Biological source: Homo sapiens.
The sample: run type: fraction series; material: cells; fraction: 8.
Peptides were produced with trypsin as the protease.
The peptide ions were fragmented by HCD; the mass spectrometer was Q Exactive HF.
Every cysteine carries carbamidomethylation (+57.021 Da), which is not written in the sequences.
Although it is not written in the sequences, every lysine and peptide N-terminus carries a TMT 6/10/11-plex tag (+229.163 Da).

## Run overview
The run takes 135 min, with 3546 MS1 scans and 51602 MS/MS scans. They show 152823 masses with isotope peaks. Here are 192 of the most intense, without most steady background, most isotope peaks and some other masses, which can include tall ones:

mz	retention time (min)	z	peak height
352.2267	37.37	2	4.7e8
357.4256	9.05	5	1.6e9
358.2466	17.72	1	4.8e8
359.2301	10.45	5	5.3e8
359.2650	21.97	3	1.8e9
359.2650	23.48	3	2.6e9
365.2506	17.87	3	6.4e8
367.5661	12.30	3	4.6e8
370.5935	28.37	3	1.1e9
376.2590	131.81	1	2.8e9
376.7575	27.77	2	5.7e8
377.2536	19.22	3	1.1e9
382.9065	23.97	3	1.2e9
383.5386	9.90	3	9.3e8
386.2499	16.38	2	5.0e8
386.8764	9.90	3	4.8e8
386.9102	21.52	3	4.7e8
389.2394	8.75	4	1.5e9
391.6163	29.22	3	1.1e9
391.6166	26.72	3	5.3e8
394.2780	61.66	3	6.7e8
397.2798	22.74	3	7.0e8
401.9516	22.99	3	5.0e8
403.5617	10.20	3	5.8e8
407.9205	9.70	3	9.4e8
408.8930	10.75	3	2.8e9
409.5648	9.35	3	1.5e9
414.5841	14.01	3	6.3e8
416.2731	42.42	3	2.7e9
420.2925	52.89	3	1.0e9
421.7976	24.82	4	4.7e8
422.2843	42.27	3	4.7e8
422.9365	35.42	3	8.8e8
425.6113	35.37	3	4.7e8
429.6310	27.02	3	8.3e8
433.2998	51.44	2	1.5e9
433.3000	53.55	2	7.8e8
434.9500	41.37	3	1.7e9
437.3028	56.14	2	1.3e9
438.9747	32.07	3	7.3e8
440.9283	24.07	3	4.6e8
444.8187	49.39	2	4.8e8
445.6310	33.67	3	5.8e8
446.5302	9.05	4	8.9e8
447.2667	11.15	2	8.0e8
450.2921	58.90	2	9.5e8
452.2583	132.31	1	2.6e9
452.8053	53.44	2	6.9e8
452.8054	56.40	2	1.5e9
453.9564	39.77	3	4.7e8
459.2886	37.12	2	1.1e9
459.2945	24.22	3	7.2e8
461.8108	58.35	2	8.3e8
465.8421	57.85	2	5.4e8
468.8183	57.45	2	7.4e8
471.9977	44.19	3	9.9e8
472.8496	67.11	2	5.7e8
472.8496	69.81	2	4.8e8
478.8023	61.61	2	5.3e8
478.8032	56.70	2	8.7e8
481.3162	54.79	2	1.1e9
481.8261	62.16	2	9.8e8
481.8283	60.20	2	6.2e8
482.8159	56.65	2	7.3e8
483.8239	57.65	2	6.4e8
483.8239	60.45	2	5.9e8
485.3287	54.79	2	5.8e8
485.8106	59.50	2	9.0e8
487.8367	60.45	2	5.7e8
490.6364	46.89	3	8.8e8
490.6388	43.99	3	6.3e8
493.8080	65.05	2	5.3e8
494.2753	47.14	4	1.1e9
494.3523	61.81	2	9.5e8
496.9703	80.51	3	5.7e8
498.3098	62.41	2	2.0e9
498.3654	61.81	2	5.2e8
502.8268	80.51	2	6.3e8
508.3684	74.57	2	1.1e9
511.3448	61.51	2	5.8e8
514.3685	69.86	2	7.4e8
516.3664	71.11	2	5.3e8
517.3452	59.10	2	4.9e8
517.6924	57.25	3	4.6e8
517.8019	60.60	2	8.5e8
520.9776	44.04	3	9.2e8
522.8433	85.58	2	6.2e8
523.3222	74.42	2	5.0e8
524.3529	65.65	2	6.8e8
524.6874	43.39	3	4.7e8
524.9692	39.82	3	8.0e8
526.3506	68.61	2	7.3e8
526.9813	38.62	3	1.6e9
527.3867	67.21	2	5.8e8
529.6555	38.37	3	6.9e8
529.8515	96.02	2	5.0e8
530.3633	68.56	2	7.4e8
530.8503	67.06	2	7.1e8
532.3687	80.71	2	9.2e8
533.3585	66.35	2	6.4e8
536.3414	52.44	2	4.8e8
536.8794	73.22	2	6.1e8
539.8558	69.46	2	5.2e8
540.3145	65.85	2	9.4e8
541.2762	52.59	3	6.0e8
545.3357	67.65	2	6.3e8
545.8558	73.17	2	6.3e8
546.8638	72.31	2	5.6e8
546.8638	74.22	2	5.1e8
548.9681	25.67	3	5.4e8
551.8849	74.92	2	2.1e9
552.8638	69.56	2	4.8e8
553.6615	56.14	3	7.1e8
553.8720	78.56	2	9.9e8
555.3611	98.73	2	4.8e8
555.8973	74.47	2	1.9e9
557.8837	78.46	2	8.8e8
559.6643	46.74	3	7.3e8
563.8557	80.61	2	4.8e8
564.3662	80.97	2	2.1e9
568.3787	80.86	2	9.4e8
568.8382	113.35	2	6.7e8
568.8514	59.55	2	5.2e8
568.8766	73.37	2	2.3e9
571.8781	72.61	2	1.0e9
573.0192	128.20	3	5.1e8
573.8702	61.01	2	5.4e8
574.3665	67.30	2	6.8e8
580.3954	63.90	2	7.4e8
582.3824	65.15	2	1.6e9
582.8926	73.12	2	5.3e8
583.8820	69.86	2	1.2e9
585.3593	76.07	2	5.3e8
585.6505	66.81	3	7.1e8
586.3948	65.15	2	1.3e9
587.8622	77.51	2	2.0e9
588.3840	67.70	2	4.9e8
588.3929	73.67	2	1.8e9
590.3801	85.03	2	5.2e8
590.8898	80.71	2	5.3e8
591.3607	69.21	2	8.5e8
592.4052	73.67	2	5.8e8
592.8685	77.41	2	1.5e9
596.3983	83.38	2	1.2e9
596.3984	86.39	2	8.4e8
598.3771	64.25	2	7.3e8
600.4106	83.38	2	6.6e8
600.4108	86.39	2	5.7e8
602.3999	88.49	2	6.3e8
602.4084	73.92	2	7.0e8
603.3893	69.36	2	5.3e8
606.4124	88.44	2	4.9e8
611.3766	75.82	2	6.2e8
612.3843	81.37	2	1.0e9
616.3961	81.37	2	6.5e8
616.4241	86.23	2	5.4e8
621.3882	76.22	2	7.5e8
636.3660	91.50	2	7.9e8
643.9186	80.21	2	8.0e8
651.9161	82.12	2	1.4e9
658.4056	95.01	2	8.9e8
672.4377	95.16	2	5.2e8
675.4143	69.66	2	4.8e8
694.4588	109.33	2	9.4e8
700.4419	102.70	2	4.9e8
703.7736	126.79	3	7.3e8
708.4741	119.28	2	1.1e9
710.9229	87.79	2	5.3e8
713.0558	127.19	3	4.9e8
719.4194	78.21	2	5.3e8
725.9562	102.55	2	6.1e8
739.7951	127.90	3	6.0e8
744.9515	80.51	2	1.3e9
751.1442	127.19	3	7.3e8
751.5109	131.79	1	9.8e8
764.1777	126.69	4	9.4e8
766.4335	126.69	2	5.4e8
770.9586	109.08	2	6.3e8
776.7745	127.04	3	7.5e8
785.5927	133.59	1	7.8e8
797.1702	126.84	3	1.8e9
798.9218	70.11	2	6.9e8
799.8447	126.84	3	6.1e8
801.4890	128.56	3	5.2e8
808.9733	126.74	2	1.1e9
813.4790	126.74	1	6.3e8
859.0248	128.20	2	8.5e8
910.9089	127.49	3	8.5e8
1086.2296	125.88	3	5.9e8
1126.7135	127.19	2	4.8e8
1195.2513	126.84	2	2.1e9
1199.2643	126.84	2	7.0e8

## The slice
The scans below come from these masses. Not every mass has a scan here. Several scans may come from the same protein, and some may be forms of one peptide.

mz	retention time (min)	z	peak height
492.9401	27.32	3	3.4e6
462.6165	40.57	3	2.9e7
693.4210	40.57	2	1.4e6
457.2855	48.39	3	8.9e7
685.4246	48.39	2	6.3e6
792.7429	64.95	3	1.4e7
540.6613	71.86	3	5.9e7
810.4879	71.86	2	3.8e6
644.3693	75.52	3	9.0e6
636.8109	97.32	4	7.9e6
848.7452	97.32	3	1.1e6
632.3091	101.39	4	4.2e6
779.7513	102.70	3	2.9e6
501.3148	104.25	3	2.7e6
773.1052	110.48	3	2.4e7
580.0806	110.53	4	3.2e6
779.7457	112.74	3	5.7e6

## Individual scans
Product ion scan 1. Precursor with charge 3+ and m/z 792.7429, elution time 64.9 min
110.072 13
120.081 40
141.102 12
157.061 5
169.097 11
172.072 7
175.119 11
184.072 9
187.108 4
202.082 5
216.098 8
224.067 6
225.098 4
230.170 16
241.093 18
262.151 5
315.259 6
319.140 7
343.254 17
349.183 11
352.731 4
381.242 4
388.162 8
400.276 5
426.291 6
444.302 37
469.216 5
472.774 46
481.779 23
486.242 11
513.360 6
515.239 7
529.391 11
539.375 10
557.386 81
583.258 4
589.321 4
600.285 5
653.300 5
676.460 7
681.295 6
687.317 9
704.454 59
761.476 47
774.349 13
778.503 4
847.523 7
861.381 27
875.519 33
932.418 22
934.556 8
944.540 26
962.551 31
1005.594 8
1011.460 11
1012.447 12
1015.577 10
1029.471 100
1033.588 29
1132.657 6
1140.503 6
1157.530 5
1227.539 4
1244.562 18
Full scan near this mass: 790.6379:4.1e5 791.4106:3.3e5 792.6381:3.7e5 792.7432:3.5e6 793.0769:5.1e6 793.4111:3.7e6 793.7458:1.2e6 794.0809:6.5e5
Peptide call: LTIFGNSAVSQPASSSNHSSR - 99%
What each peak is: 175.12 y(1) +R | 262.15 y(2) +S | 349.18 y(3) +S | 486.24 y(4) +H | 600.29 y(5) +N | 687.32 y(6) +S | 774.35 y(7) +S | 861.38 y(8) +S | 932.42 y(9) +A | 1029.47 y(10) +P | 515.24 y(10)^2+ | 1157.53 y(11) +Q | 1244.56 y(12) +S | 343.25 b(1) +L | 444.30 b(2) +T | 557.39 b(3) +I | 704.45 b(4) +F | 761.48 b(5) +G | 875.52 b(6) +N | 962.55 b(7) +S | 1033.59 b(8) +A | 1132.66 b(9) +V | 469.22 y(4)-NH3 | 583.26 y(5)-NH3 | 1011.46 y(10)-H2O | 1012.45 y(10)-NH3 | 1140.50 y(11)-NH3 | 1227.54 y(12)-NH3 | 426.29 b(2)-H2O | 539.38 b(3)-H2O | 944.54 b(7)-H2O | 1015.58 b(8)-H2O | 315.26 a(1) | 529.39 a(3) | 676.46 a(4) | 847.52 a(6) | 934.56 a(7) | 1005.59 a(8) | 141.10 int. PA-CO | 169.10 int. PA | 172.07 int. GN | 184.07 int. NS-H2O | 187.11 int. VS | 202.08 int. NS | 216.10 int. SQ | 225.10 int. HS | 319.14 int. FGN | 110.07 imm(H) | 120.08 imm(F) | 230.17 whole tag

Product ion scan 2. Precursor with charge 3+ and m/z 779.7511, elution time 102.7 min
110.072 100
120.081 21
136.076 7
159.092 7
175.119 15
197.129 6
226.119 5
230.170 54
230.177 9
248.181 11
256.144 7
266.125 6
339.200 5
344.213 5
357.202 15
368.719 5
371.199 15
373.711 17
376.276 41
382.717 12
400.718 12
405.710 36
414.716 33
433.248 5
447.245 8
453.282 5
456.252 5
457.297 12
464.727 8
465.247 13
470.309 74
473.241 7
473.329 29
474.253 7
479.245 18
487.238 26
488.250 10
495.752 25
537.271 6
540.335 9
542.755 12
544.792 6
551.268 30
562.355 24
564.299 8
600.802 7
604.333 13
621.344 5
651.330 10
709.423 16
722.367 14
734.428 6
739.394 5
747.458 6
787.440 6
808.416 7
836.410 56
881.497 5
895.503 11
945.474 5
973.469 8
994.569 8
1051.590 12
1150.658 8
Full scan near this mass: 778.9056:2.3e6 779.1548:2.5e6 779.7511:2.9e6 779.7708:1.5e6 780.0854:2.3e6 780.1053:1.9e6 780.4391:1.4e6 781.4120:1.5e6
Peptide call: NGYSANHQVIQWFWK at M+1 - 99%
What each peak is: 376.28 y(1) +K | 562.36 y(2) +W | 709.42 y(3) +F | 895.50 y(4) +W | 344.21 b(1) +N | 564.30 b(3) +GY | 651.33 b(4) +S | 722.37 b(5) +A | 836.41 b(6) +N | 973.47 b(7) +H | 487.24 b(7)^2+ | 551.27 b(8)^2+ +Q | 600.80 b(9)^2+ +V | 542.76 b(8)-NH3^2+ | 808.42 a(6) | 945.47 a(7) | 266.13 int. HQ | 110.07 imm(H) | 120.08 imm(F) | 136.08 imm(Y) | 159.09 imm(W) | 230.17 whole tag

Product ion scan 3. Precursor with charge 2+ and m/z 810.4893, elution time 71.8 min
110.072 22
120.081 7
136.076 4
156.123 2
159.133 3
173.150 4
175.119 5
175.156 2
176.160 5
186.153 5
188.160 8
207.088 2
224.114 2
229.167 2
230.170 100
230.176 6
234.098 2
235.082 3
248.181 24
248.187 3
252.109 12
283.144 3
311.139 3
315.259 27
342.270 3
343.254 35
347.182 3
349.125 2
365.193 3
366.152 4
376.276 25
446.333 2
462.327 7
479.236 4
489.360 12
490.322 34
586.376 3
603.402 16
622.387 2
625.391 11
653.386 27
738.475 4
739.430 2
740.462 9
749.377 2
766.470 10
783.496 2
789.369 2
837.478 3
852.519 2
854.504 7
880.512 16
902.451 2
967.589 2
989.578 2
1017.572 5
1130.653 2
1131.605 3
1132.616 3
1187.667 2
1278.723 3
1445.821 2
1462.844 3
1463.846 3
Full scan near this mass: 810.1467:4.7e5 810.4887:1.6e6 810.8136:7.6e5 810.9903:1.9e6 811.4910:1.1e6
Peptide call: IFYINHNIK - 99%
What each peak is: 376.28 y(1) +K | 489.36 y(2) +I | 603.40 y(3) +N | 740.46 y(4) +H | 854.50 y(5) +N | 967.59 y(6) +I | 1130.65 y(7) +Y | 343.25 b(1) +I | 490.32 b(2) +F | 653.39 b(3) +Y | 766.47 b(4) +I | 880.51 b(5) +N | 1017.57 b(6) +H | 1131.61 b(7) +N | 586.38 y(3)-NH3 | 837.48 y(5)-NH3 | 315.26 a(1) | 462.33 a(2) | 625.39 a(3) | 738.48 a(4) | 852.52 a(5) | 989.58 a(6) | 224.11 int. NH-CO | 252.11 int. NH | 283.14 int. FY-CO | 311.14 int. FY | 365.19 int. INH | 366.15 int. NHN | 479.24 int. INHN | 110.07 imm(H) | 120.08 imm(F) | 136.08 imm(Y) | 230.17 whole tag | 1132.62 b(7) isotope

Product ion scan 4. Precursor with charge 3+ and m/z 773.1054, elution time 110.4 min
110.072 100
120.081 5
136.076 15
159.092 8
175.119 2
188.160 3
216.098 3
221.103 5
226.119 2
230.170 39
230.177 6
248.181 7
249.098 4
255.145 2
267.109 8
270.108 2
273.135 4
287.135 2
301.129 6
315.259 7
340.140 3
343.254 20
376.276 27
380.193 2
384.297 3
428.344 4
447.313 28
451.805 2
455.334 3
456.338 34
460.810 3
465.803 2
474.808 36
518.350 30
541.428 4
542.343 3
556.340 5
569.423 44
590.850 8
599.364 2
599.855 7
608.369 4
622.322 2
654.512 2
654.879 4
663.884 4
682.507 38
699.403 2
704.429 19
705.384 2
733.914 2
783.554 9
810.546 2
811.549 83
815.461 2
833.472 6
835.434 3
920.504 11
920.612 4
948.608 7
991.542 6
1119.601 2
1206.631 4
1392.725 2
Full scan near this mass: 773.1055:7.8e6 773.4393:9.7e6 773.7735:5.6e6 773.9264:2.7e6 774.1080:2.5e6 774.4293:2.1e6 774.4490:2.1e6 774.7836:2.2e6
Peptide call: LIILEHYSQASEWAAK - 99%
What each peak is: 376.28 y(1) +K | 447.31 y(2) +A | 518.35 y(3) +A | 704.43 y(4) +W | 833.47 y(5) +E | 920.50 y(6) +S | 991.54 y(7) +A | 1119.60 y(8) +Q | 1206.63 y(9) +S | 343.25 b(1) +L | 456.34 b(2) +I | 569.42 b(3) +I | 682.51 b(4) +L | 811.55 b(5) +E | 948.61 b(6) +H | 474.81 b(6)^2+ | 556.34 b(7)^2+ +Y | 599.86 b(8)^2+ +S | 663.88 b(9)^2+ +Q | 699.40 b(10)^2+ +A | 815.46 y(5)-H2O | 465.80 b(6)-H2O^2+ | 590.85 b(8)-H2O^2+ | 654.88 b(9)-H2O^2+ | 733.91 b(11)-H2O^2+ | 315.26 a(1) | 428.34 a(2) | 541.43 a(3) | 654.51 a(4) | 783.55 a(5) | 920.61 a(6) | 216.10 int. SQ | 249.10 int. EH-H2O | 267.11 int. EH | 273.14 int. HY-CO | 287.14 int. SQA | 301.13 int. HY | 380.19 int. LEH | 110.07 imm(H) | 136.08 imm(Y) | 159.09 imm(W) | 230.17 whole tag

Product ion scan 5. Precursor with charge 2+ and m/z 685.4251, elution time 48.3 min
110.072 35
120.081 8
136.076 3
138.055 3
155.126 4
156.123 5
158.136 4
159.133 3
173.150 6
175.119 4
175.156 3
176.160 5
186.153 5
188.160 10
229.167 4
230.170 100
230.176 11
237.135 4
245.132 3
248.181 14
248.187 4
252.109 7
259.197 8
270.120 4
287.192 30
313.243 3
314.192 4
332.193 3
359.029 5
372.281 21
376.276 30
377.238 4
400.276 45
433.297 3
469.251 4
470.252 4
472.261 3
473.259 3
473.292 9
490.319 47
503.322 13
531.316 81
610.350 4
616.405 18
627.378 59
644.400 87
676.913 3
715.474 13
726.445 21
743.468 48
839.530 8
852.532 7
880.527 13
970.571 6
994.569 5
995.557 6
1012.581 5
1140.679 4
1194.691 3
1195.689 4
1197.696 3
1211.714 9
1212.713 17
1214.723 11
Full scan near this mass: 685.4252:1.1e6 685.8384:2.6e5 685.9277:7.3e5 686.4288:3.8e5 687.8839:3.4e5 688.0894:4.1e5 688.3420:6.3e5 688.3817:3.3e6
Peptide call: GLMLVHNK - 99%
What each peak is: 376.28 y(1) +K | 490.32 y(2) +N | 627.38 y(3) +H | 726.45 y(4) +V | 839.53 y(5) +L | 970.57 y(6) +M | 287.19 b(1) +G | 400.28 b(2) +L | 531.32 b(3) +M | 644.40 b(4) +L | 743.47 b(5) +V | 880.53 b(6) +H | 994.57 b(7) +N | 473.29 y(2)-NH3 | 610.35 y(3)-NH3 | 259.20 a(1) | 372.28 a(2) | 503.32 a(3) | 616.41 a(4) | 715.47 a(5) | 852.53 a(6) | 676.91 parent-NH3^2+ | 237.14 int. VH | 245.13 int. LM | 252.11 int. HN | 110.07 imm(H) | 230.17 whole tag

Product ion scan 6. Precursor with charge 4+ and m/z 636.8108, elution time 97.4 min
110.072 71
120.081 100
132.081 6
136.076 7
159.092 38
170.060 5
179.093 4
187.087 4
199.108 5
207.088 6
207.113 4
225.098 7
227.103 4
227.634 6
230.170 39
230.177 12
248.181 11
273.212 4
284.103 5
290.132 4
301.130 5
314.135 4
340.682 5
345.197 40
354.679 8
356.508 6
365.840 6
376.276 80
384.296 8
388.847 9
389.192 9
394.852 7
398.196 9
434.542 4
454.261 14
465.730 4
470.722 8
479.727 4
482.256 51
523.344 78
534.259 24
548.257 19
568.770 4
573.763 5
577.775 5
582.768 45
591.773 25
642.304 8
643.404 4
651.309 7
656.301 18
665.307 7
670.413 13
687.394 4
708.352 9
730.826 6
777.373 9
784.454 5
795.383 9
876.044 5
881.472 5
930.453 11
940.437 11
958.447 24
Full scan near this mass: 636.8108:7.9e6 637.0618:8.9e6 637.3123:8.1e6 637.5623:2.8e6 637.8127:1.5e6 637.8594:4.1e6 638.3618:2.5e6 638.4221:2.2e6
Peptide call: DHPESYHSFMWNNFFK - 99%
What each peak is: 376.28 y(1) +K | 523.34 y(2) +F | 670.41 y(3) +F | 784.45 y(4) +N | 345.20 b(1) +D | 482.26 b(2) +H | 708.35 b(4) +PE | 354.68 b(4)^2+ | 795.38 b(5) +S | 398.20 b(5)^2+ | 958.45 b(6) +Y | 479.73 b(6)^2+ | 548.26 b(7)^2+ +H | 365.84 b(7)^3+ | 591.77 b(8)^2+ +S | 394.85 b(8)^3+ | 665.31 b(9)^2+ +F | 730.83 b(10)^2+ +M | 881.47 y(5)-NH3 | 777.37 b(5)-H2O | 389.19 b(5)-H2O^2+ | 940.44 b(6)-H2O | 470.72 b(6)-H2O^2+ | 582.77 b(8)-H2O^2+ | 656.30 b(9)-H2O^2+ | 454.26 a(2) | 930.45 a(6) | 199.11 int. PE-CO | 207.09 int. HS-H2O | 225.10 int. HS | 227.10 int. PE | 301.13 int. YH | 314.14 int. PES | 110.07 imm(H) | 120.08 imm(F) | 136.08 imm(Y) | 159.09 imm(W) | 230.17 whole tag

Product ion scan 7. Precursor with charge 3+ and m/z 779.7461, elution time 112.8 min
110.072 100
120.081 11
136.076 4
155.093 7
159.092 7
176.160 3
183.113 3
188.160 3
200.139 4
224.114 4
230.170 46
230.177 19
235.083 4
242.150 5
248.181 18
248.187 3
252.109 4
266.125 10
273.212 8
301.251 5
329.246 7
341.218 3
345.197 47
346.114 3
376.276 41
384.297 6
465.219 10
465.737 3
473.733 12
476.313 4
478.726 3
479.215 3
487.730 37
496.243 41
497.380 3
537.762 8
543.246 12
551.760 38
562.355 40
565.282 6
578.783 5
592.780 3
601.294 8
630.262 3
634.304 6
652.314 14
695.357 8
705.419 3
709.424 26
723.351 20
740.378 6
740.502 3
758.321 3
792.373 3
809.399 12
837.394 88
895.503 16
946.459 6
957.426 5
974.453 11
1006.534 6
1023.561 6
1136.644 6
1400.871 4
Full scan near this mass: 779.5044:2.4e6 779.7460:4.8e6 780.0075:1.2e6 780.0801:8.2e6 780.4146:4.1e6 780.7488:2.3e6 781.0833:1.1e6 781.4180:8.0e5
Peptide call: N(+0.98)GYSANHQVIQWFWK - 99%
What each peak is: 376.28 y(1) +K | 562.36 y(2) +W | 709.42 y(3) +F | 895.50 y(4) +W | 1023.56 y(5) +Q | 1136.64 y(6) +I | 345.20 b(1) +N(+0.98) | 565.28 b(3) +GY | 652.31 b(4) +S | 723.35 b(5) +A | 837.39 b(6) +N | 974.45 b(7) +H | 487.73 b(7)^2+ | 551.76 b(8)^2+ +Q | 601.29 b(9)^2+ +V | 1006.53 y(5)-NH3 | 634.30 b(4)-H2O | 957.43 b(7)-NH3 | 478.73 b(7)-H2O^2+ | 479.22 b(7)-NH3^2+ | 543.25 b(8)-NH3^2+ | 592.78 b(9)-NH3^2+ | 695.36 a(5) | 809.40 a(6) | 946.46 a(7) | 224.11 int. NH-CO | 242.15 int. IQ | 252.11 int. NH | 266.13 int. HQ | 341.22 int. QVI | 110.07 imm(H) | 120.08 imm(F) | 136.08 imm(Y) | 159.09 imm(W) | 230.17 whole tag

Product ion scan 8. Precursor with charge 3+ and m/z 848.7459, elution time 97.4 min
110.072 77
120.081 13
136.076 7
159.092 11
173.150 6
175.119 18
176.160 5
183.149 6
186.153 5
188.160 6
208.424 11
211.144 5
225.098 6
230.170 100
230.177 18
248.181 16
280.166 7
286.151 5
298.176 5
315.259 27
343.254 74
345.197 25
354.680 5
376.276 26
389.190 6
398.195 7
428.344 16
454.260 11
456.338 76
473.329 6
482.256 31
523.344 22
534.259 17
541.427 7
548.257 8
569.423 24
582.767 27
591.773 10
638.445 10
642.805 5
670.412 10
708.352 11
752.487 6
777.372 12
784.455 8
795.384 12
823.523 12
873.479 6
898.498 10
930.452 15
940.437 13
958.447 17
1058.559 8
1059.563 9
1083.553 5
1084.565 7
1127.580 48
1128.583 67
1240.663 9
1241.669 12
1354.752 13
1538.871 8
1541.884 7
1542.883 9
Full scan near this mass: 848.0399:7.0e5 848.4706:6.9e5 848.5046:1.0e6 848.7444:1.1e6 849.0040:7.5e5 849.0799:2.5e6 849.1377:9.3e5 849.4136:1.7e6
Same neutral mass as scan 6, at another charge and at about the same time. The peaks in common include scan 6's b(5)^2+, b(6), b(7)^2+, b(8)^2+, y(1), y(2), y(3) and y(4).
Peptide call: DHPESYHSFMWNNFFK - 99%
What each peak is: 376.28 y(1) +K | 523.34 y(2) +F | 670.41 y(3) +F | 784.46 y(4) +N | 898.50 y(5) +N | 345.20 b(1) +D | 482.26 b(2) +H | 708.35 b(4) +PE | 354.68 b(4)^2+ | 795.38 b(5) +S | 398.20 b(5)^2+ | 958.45 b(6) +Y | 548.26 b(7)^2+ +H | 591.77 b(8)^2+ +S | 777.37 b(5)-H2O | 389.19 b(5)-H2O^2+ | 940.44 b(6)-H2O | 582.77 b(8)-H2O^2+ | 454.26 a(2) | 930.45 a(6) | 110.07 imm(H) | 120.08 imm(F) | 136.08 imm(Y) | 159.09 imm(W) | 230.17 whole tag

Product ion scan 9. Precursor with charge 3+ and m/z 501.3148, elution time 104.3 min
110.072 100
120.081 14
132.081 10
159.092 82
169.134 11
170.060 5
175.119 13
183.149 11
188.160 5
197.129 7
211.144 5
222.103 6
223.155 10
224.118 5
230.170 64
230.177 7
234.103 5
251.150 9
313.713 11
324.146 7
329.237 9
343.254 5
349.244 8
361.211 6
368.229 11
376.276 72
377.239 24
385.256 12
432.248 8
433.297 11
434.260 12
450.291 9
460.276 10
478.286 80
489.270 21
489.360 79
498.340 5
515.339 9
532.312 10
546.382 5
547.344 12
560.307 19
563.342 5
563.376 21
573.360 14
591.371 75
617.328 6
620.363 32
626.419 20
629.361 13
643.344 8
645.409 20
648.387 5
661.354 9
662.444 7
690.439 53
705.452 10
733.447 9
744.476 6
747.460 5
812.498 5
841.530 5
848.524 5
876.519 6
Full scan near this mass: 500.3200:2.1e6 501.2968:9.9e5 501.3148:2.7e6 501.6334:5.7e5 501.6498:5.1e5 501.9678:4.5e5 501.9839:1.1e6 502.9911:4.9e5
Peptide call: FTIVWHLK - 99%
What each peak is: 376.28 y(1) +K | 489.36 y(2) +L | 626.42 y(3) +H | 313.71 y(3)^2+ | 812.50 y(4) +W | 377.24 b(1) +F | 478.29 b(2) +T | 591.37 b(3) +I | 690.44 b(4) +V | 876.52 b(5) +W | 460.28 b(2)-H2O | 573.36 b(3)-H2O | 349.24 a(1) | 450.29 a(2) | 563.38 a(3) | 662.44 a(4) | 848.52 a(5) | 223.16 int. HL-CO | 251.15 int. HL | 324.15 int. WH | 110.07 imm(H) | 120.08 imm(F) | 159.09 imm(W) | 230.17 whole tag

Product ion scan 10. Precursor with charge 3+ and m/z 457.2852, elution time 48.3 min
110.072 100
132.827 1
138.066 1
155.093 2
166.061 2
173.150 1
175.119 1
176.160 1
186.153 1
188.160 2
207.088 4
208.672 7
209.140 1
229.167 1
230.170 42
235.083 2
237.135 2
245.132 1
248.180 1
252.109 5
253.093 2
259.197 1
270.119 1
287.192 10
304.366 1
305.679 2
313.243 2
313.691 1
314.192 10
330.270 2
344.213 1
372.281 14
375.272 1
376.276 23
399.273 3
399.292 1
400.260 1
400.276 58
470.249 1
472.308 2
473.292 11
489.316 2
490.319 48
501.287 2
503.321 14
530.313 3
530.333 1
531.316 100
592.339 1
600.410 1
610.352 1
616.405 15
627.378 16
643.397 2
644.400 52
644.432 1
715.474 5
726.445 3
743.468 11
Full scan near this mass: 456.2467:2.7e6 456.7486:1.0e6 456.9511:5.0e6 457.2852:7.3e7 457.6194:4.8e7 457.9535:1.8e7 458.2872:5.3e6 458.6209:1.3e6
Same neutral mass as scan 5, in a different charge state and at about the same time. Shared peaks include scan 5's b(2), b(3), b(4), b(5), y(1), y(2), y(3) and y(4).
Peptide call: GLMLVHNK - 99%
What each peak is: 376.28 y(1) +K | 490.32 y(2) +N | 627.38 y(3) +H | 314.19 y(3)^2+ | 726.45 y(4) +V | 287.19 b(1) +G | 400.28 b(2) +L | 531.32 b(3) +M | 644.40 b(4) +L | 743.47 b(5) +V | 472.31 y(2)-H2O | 473.29 y(2)-NH3 | 610.35 y(3)-NH3 | 305.68 y(3)-NH3^2+ | 259.20 a(1) | 372.28 a(2) | 503.32 a(3) | 616.41 a(4) | 715.47 a(5) | 209.14 int. VH-CO | 237.14 int. VH | 245.13 int. LM | 252.11 int. HN | 110.07 imm(H) | 230.17 whole tag

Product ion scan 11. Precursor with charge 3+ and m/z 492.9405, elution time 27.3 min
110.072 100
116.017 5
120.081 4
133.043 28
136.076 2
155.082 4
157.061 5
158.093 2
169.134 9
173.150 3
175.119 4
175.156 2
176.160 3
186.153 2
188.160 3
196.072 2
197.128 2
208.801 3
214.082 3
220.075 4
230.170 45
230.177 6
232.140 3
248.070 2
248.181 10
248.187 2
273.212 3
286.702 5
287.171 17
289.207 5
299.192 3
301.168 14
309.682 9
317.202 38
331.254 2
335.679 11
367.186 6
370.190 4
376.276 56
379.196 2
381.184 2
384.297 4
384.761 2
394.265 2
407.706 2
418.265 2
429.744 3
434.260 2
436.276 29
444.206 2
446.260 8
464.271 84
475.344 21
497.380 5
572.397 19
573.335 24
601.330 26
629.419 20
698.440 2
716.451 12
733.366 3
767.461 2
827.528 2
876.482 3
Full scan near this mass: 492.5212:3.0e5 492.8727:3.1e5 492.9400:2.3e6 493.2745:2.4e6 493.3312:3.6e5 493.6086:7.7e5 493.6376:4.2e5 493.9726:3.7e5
Peptide call: SFHCSGPVK - 99%
What each peak is: 376.28 y(1) +K | 475.34 y(2) +V | 572.40 y(3) +P | 286.70 y(3)^2+ | 629.42 y(4) +G | 716.45 y(5) +S | 876.48 y(6) +C | 317.20 b(1) +S | 464.27 b(2) +F | 601.33 b(3) +H | 301.17 b(3)^2+ | 381.18 b(4)^2+ +C | 698.44 y(5)-H2O | 429.74 y(6)-H2O^2+ | 446.26 b(2)-H2O | 444.21 b(6)-H2O^2+ | 289.21 a(1) | 436.28 a(2) | 573.34 a(3) | 155.08 int. GP | 169.13 int. PV-CO | 197.13 int. PV | 220.08 int. CS-CO | 248.07 int. CS | 110.07 imm(H) | 120.08 imm(F) | 133.04 imm(C(cam)) | 230.17 whole tag

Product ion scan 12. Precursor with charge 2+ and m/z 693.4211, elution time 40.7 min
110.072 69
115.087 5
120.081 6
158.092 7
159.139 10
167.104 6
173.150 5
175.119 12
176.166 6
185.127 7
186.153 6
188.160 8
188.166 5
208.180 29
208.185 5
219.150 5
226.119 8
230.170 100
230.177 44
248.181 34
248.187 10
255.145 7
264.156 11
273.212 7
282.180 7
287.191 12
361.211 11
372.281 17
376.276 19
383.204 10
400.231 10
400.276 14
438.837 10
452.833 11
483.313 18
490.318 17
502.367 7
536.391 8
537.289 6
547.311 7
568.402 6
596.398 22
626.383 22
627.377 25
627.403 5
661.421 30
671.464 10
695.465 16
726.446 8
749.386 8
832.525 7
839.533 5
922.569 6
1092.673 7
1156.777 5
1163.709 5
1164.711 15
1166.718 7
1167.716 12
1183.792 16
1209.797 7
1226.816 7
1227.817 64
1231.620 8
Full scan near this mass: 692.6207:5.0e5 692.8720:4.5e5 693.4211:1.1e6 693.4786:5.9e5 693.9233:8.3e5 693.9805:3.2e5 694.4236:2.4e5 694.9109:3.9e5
Relative to scan 5, the neutral mass is about 15.99 Da heavier. The peaks in common include that scan's b(1), b(2), y(1), y(2), y(3), y(4) and y(5). Moved by the same mass: scan 5's b(3) to 547.31.
Peptide call: GLM(+15.99)LVHNK - 99%
What each peak is: 376.28 y(1) +K | 490.32 y(2) +N | 627.38 y(3) +H | 726.45 y(4) +V | 839.53 y(5) +L | 287.19 b(1) +G | 400.28 b(2) +L | 547.31 b(3) +M(+15.99) | 922.57 y(6)-CH4SO | 483.31 b(3)-CH4SO | 596.40 b(4)-CH4SO | 695.47 b(5)-CH4SO | 832.53 b(6)-CH4SO | 372.28 a(2) | 661.42 parent-CH4SO^2+ | 110.07 imm(H) | 230.17 whole tag

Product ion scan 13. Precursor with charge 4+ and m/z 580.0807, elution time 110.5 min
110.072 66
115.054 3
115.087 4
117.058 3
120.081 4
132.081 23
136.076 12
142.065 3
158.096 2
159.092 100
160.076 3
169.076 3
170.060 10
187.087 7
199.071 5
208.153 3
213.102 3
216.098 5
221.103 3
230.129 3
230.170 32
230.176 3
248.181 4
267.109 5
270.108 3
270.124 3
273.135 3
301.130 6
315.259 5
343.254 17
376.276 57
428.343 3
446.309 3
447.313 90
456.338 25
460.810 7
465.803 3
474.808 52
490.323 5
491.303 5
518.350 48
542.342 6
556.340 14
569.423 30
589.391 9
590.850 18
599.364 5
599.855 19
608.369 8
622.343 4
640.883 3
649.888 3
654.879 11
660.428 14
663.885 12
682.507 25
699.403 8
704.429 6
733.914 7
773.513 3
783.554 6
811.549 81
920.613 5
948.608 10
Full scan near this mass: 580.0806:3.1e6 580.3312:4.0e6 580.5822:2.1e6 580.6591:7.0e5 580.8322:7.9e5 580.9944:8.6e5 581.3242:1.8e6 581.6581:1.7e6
The same neutral mass as scan 4, in a different charge state and at about the same time. Recurring here: that scan's b(7)^2+, b(8)^2+, b(9)^2+, b(10)^2+, y(1), y(2), y(3) and y(4).
Peptide call: LIILEHYSQASEWAAK - 99%
What each peak is: 376.28 y(1) +K | 447.31 y(2) +A | 518.35 y(3) +A | 704.43 y(4) +W | 343.25 b(1) +L | 456.34 b(2) +I | 569.42 b(3) +I | 682.51 b(4) +L | 811.55 b(5) +E | 948.61 b(6) +H | 474.81 b(6)^2+ | 556.34 b(7)^2+ +Y | 599.86 b(8)^2+ +S | 663.89 b(9)^2+ +Q | 699.40 b(10)^2+ +A | 465.80 b(6)-H2O^2+ | 590.85 b(8)-H2O^2+ | 654.88 b(9)-H2O^2+ | 733.91 b(11)-H2O^2+ | 315.26 a(1) | 428.34 a(2) | 783.55 a(5) | 920.61 a(6) | 216.10 int. SQ | 267.11 int. EH | 273.14 int. HY-CO | 301.13 int. HY | 110.07 imm(H) | 136.08 imm(Y) | 159.09 imm(W) | 230.17 whole tag

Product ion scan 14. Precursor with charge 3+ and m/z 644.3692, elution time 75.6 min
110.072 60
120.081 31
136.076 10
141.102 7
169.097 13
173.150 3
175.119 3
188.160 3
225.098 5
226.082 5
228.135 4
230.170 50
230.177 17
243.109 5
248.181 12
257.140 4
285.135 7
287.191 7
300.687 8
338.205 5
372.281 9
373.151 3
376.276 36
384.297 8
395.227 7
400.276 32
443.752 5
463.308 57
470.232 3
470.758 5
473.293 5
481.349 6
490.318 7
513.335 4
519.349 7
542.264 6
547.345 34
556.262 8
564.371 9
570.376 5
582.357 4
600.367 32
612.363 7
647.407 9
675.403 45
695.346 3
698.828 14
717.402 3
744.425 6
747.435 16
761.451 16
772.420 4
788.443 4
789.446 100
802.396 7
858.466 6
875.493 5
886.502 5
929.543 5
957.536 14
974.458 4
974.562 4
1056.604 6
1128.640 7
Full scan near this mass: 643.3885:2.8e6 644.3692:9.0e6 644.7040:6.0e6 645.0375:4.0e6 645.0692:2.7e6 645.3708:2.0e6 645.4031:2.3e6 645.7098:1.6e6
Peptide call: GLFQNPAVQFHSK - 99%
What each peak is: 376.28 y(1) +K | 463.31 y(2) +S | 600.37 y(3) +H | 300.69 y(3)^2+ | 747.44 y(4) +F | 875.49 y(5) +Q | 974.56 y(6) +V | 287.19 b(1) +G | 400.28 b(2) +L | 547.35 b(3) +F | 675.40 b(4) +Q | 789.45 b(5) +N | 886.50 b(6) +P | 957.54 b(7) +A | 1056.60 b(8) +V | 582.36 y(3)-H2O | 858.47 y(5)-NH3 | 772.42 b(5)-NH3 | 372.28 a(2) | 519.35 a(3) | 647.41 a(4) | 761.45 a(5) | 929.54 a(7) | 141.10 int. PA-CO | 169.10 int. PA | 225.10 int. HS | 228.14 int. VQ | 243.11 int. QN | 257.14 int. FH-CO | 285.14 int. FH | 110.07 imm(H) | 120.08 imm(F) | 230.17 whole tag

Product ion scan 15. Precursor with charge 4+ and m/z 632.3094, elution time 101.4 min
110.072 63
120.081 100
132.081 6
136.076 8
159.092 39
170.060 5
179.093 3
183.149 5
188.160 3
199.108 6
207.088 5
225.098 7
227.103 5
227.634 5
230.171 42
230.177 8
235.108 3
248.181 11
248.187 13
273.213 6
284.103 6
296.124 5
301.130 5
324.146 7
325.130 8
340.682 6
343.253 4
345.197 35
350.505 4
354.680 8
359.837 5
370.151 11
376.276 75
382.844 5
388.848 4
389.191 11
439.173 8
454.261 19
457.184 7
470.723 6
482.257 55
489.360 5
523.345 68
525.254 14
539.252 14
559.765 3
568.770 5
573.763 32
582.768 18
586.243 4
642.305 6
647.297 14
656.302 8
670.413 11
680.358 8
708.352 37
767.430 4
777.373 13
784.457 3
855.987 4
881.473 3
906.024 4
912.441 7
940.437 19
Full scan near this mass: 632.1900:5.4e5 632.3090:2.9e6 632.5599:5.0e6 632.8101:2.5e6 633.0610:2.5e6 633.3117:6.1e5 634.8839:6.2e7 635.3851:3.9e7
Compared with scan 6, the neutral mass is about 18.01 Da lighter. Shared peaks include scan 6's b(1), b(2), b(4), b(4)^2+, y(1), y(2), y(3) and y(4). Moved by the same mass, divided by the ion's charge: that scan's b(5) to 777.37, b(5)^2+ to 389.19, b(6) to 940.44, b(6)^2+ to 470.72, b(7)^2+ to 539.25.
Peptide call: DHPES(-18.01)YHSFMWNNFFK - 90%
What each peak is: 376.28 y(1) +K | 523.35 y(2) +F | 670.41 y(3) +F | 784.46 y(4) +N | 345.20 b(1) +D | 482.26 b(2) +H | 708.35 b(4) +PE | 354.68 b(4)^2+ | 777.37 b(5) +S(-18.01) | 389.19 b(5)^2+ | 940.44 b(6) +Y | 470.72 b(6)^2+ | 539.25 b(7)^2+ +H | 359.84 b(7)^3+ | 582.77 b(8)^2+ +S | 388.85 b(8)^3+ | 656.30 b(9)^2+ +F | 767.43 y(4)-NH3 | 881.47 y(5)-NH3 | 573.76 b(8)-H2O^2+ | 647.30 b(9)-H2O^2+ | 454.26 a(2) | 680.36 a(4) | 912.44 a(6) | 199.11 int. PE-CO | 207.09 int. HS-H2O | 225.10 int. HS | 227.10 int. PE | 235.11 int. SF | 296.12 int. PES(-18.01) | 301.13 int. YH | 370.15 int. S(-18.01)YH | 457.18 int. S(-18.01)YHS | 110.07 imm(H) | 120.08 imm(F) | 136.08 imm(Y) | 159.09 imm(W) | 230.17 whole tag

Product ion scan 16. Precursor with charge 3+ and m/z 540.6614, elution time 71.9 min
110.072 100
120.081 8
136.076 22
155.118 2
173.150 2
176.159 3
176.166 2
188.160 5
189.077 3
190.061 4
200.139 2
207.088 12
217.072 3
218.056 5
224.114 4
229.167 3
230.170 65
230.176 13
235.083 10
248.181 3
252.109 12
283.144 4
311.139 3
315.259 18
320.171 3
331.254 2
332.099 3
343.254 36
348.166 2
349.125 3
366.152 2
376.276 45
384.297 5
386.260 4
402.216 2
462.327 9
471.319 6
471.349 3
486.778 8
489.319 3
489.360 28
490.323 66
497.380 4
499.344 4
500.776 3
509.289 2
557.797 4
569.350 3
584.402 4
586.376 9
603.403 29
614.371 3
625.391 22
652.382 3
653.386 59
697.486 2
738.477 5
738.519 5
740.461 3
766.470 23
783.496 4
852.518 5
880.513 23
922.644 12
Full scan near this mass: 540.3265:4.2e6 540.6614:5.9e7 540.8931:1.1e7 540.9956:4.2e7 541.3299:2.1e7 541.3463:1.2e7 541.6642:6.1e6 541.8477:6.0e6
The same neutral mass as scan 3, at another charge and at about the same time. Shared peaks include that scan's b(2), b(3), b(4), b(5), y(1), y(2), y(3) and y(4).
Peptide call: IFYINHNIK - 99%
What each peak is: 376.28 y(1) +K | 489.36 y(2) +I | 603.40 y(3) +N | 740.46 y(4) +H | 343.25 b(1) +I | 490.32 b(2) +F | 653.39 b(3) +Y | 766.47 b(4) +I | 880.51 b(5) +N | 509.29 b(6)^2+ +H | 471.35 y(2)-H2O | 586.38 y(3)-NH3 | 500.78 b(6)-NH3^2+ | 557.80 b(7)-NH3^2+ | 315.26 a(1) | 462.33 a(2) | 625.39 a(3) | 738.48 a(4) | 852.52 a(5) | 224.11 int. NH-CO | 252.11 int. NH | 283.14 int. FY-CO | 311.14 int. FY | 366.15 int. NHN | 110.07 imm(H) | 120.08 imm(F) | 136.08 imm(Y) | 230.17 whole tag

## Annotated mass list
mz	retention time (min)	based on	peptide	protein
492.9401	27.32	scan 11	SFHCSGPVK	TMEM87B
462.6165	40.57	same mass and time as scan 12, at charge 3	GLM(+15.99)LVHNK	GNPDA1
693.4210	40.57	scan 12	GLM(+15.99)LVHNK	GNPDA1
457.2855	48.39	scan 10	GLMLVHNK	GNPDA1
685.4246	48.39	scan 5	GLMLVHNK	GNPDA1
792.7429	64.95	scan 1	LTIFGNSAVSQPASSSNHSSR	NEDD4
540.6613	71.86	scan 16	IFYINHNIK	NEDD4
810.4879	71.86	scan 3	IFYINHNIK	NEDD4
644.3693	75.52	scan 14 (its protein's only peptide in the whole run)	GLFQNPAVQFHSK	FLAD1 (rests on one peptide)
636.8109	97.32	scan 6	DHPESYHSFMWNNFFK	GNPDA1
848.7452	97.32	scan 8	DHPESYHSFMWNNFFK	GNPDA1
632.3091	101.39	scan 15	DHPES(-18.01)YHSFMWNNFFK	GNPDA1
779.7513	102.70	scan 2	NGYSANHQVIQWFWK at M+1	NEDD4
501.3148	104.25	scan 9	FTIVWHLK	TMEM87B
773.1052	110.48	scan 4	LIILEHYSQASEWAAK	GNPDA1
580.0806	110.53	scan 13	LIILEHYSQASEWAAK	GNPDA1
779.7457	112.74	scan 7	N(+0.98)GYSANHQVIQWFWK	NEDD4

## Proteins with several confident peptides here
- Scans 1, 2, 3, 7 and 16: 3 peptides of E3 ubiquitin-protein ligase NEDD4 (NEDD4, P46934). These scans cover residues 724-744, 908-916 and 1215-1229 of its 1319 residues.
- Scans 4, 5, 6, 8, 10, 12, 13 and 15: 3 peptides of Glucosamine-6-phosphate deaminase 1 (GNPDA1, P46926). These scans cover residues 3-18, 80-95 and 257-264 of its 289 residues.
- Scans 9 and 11: 2 peptides of Transmembrane protein 87B (TMEM87B, Q96K49). These scans cover residues 78-94 of its 555 residues.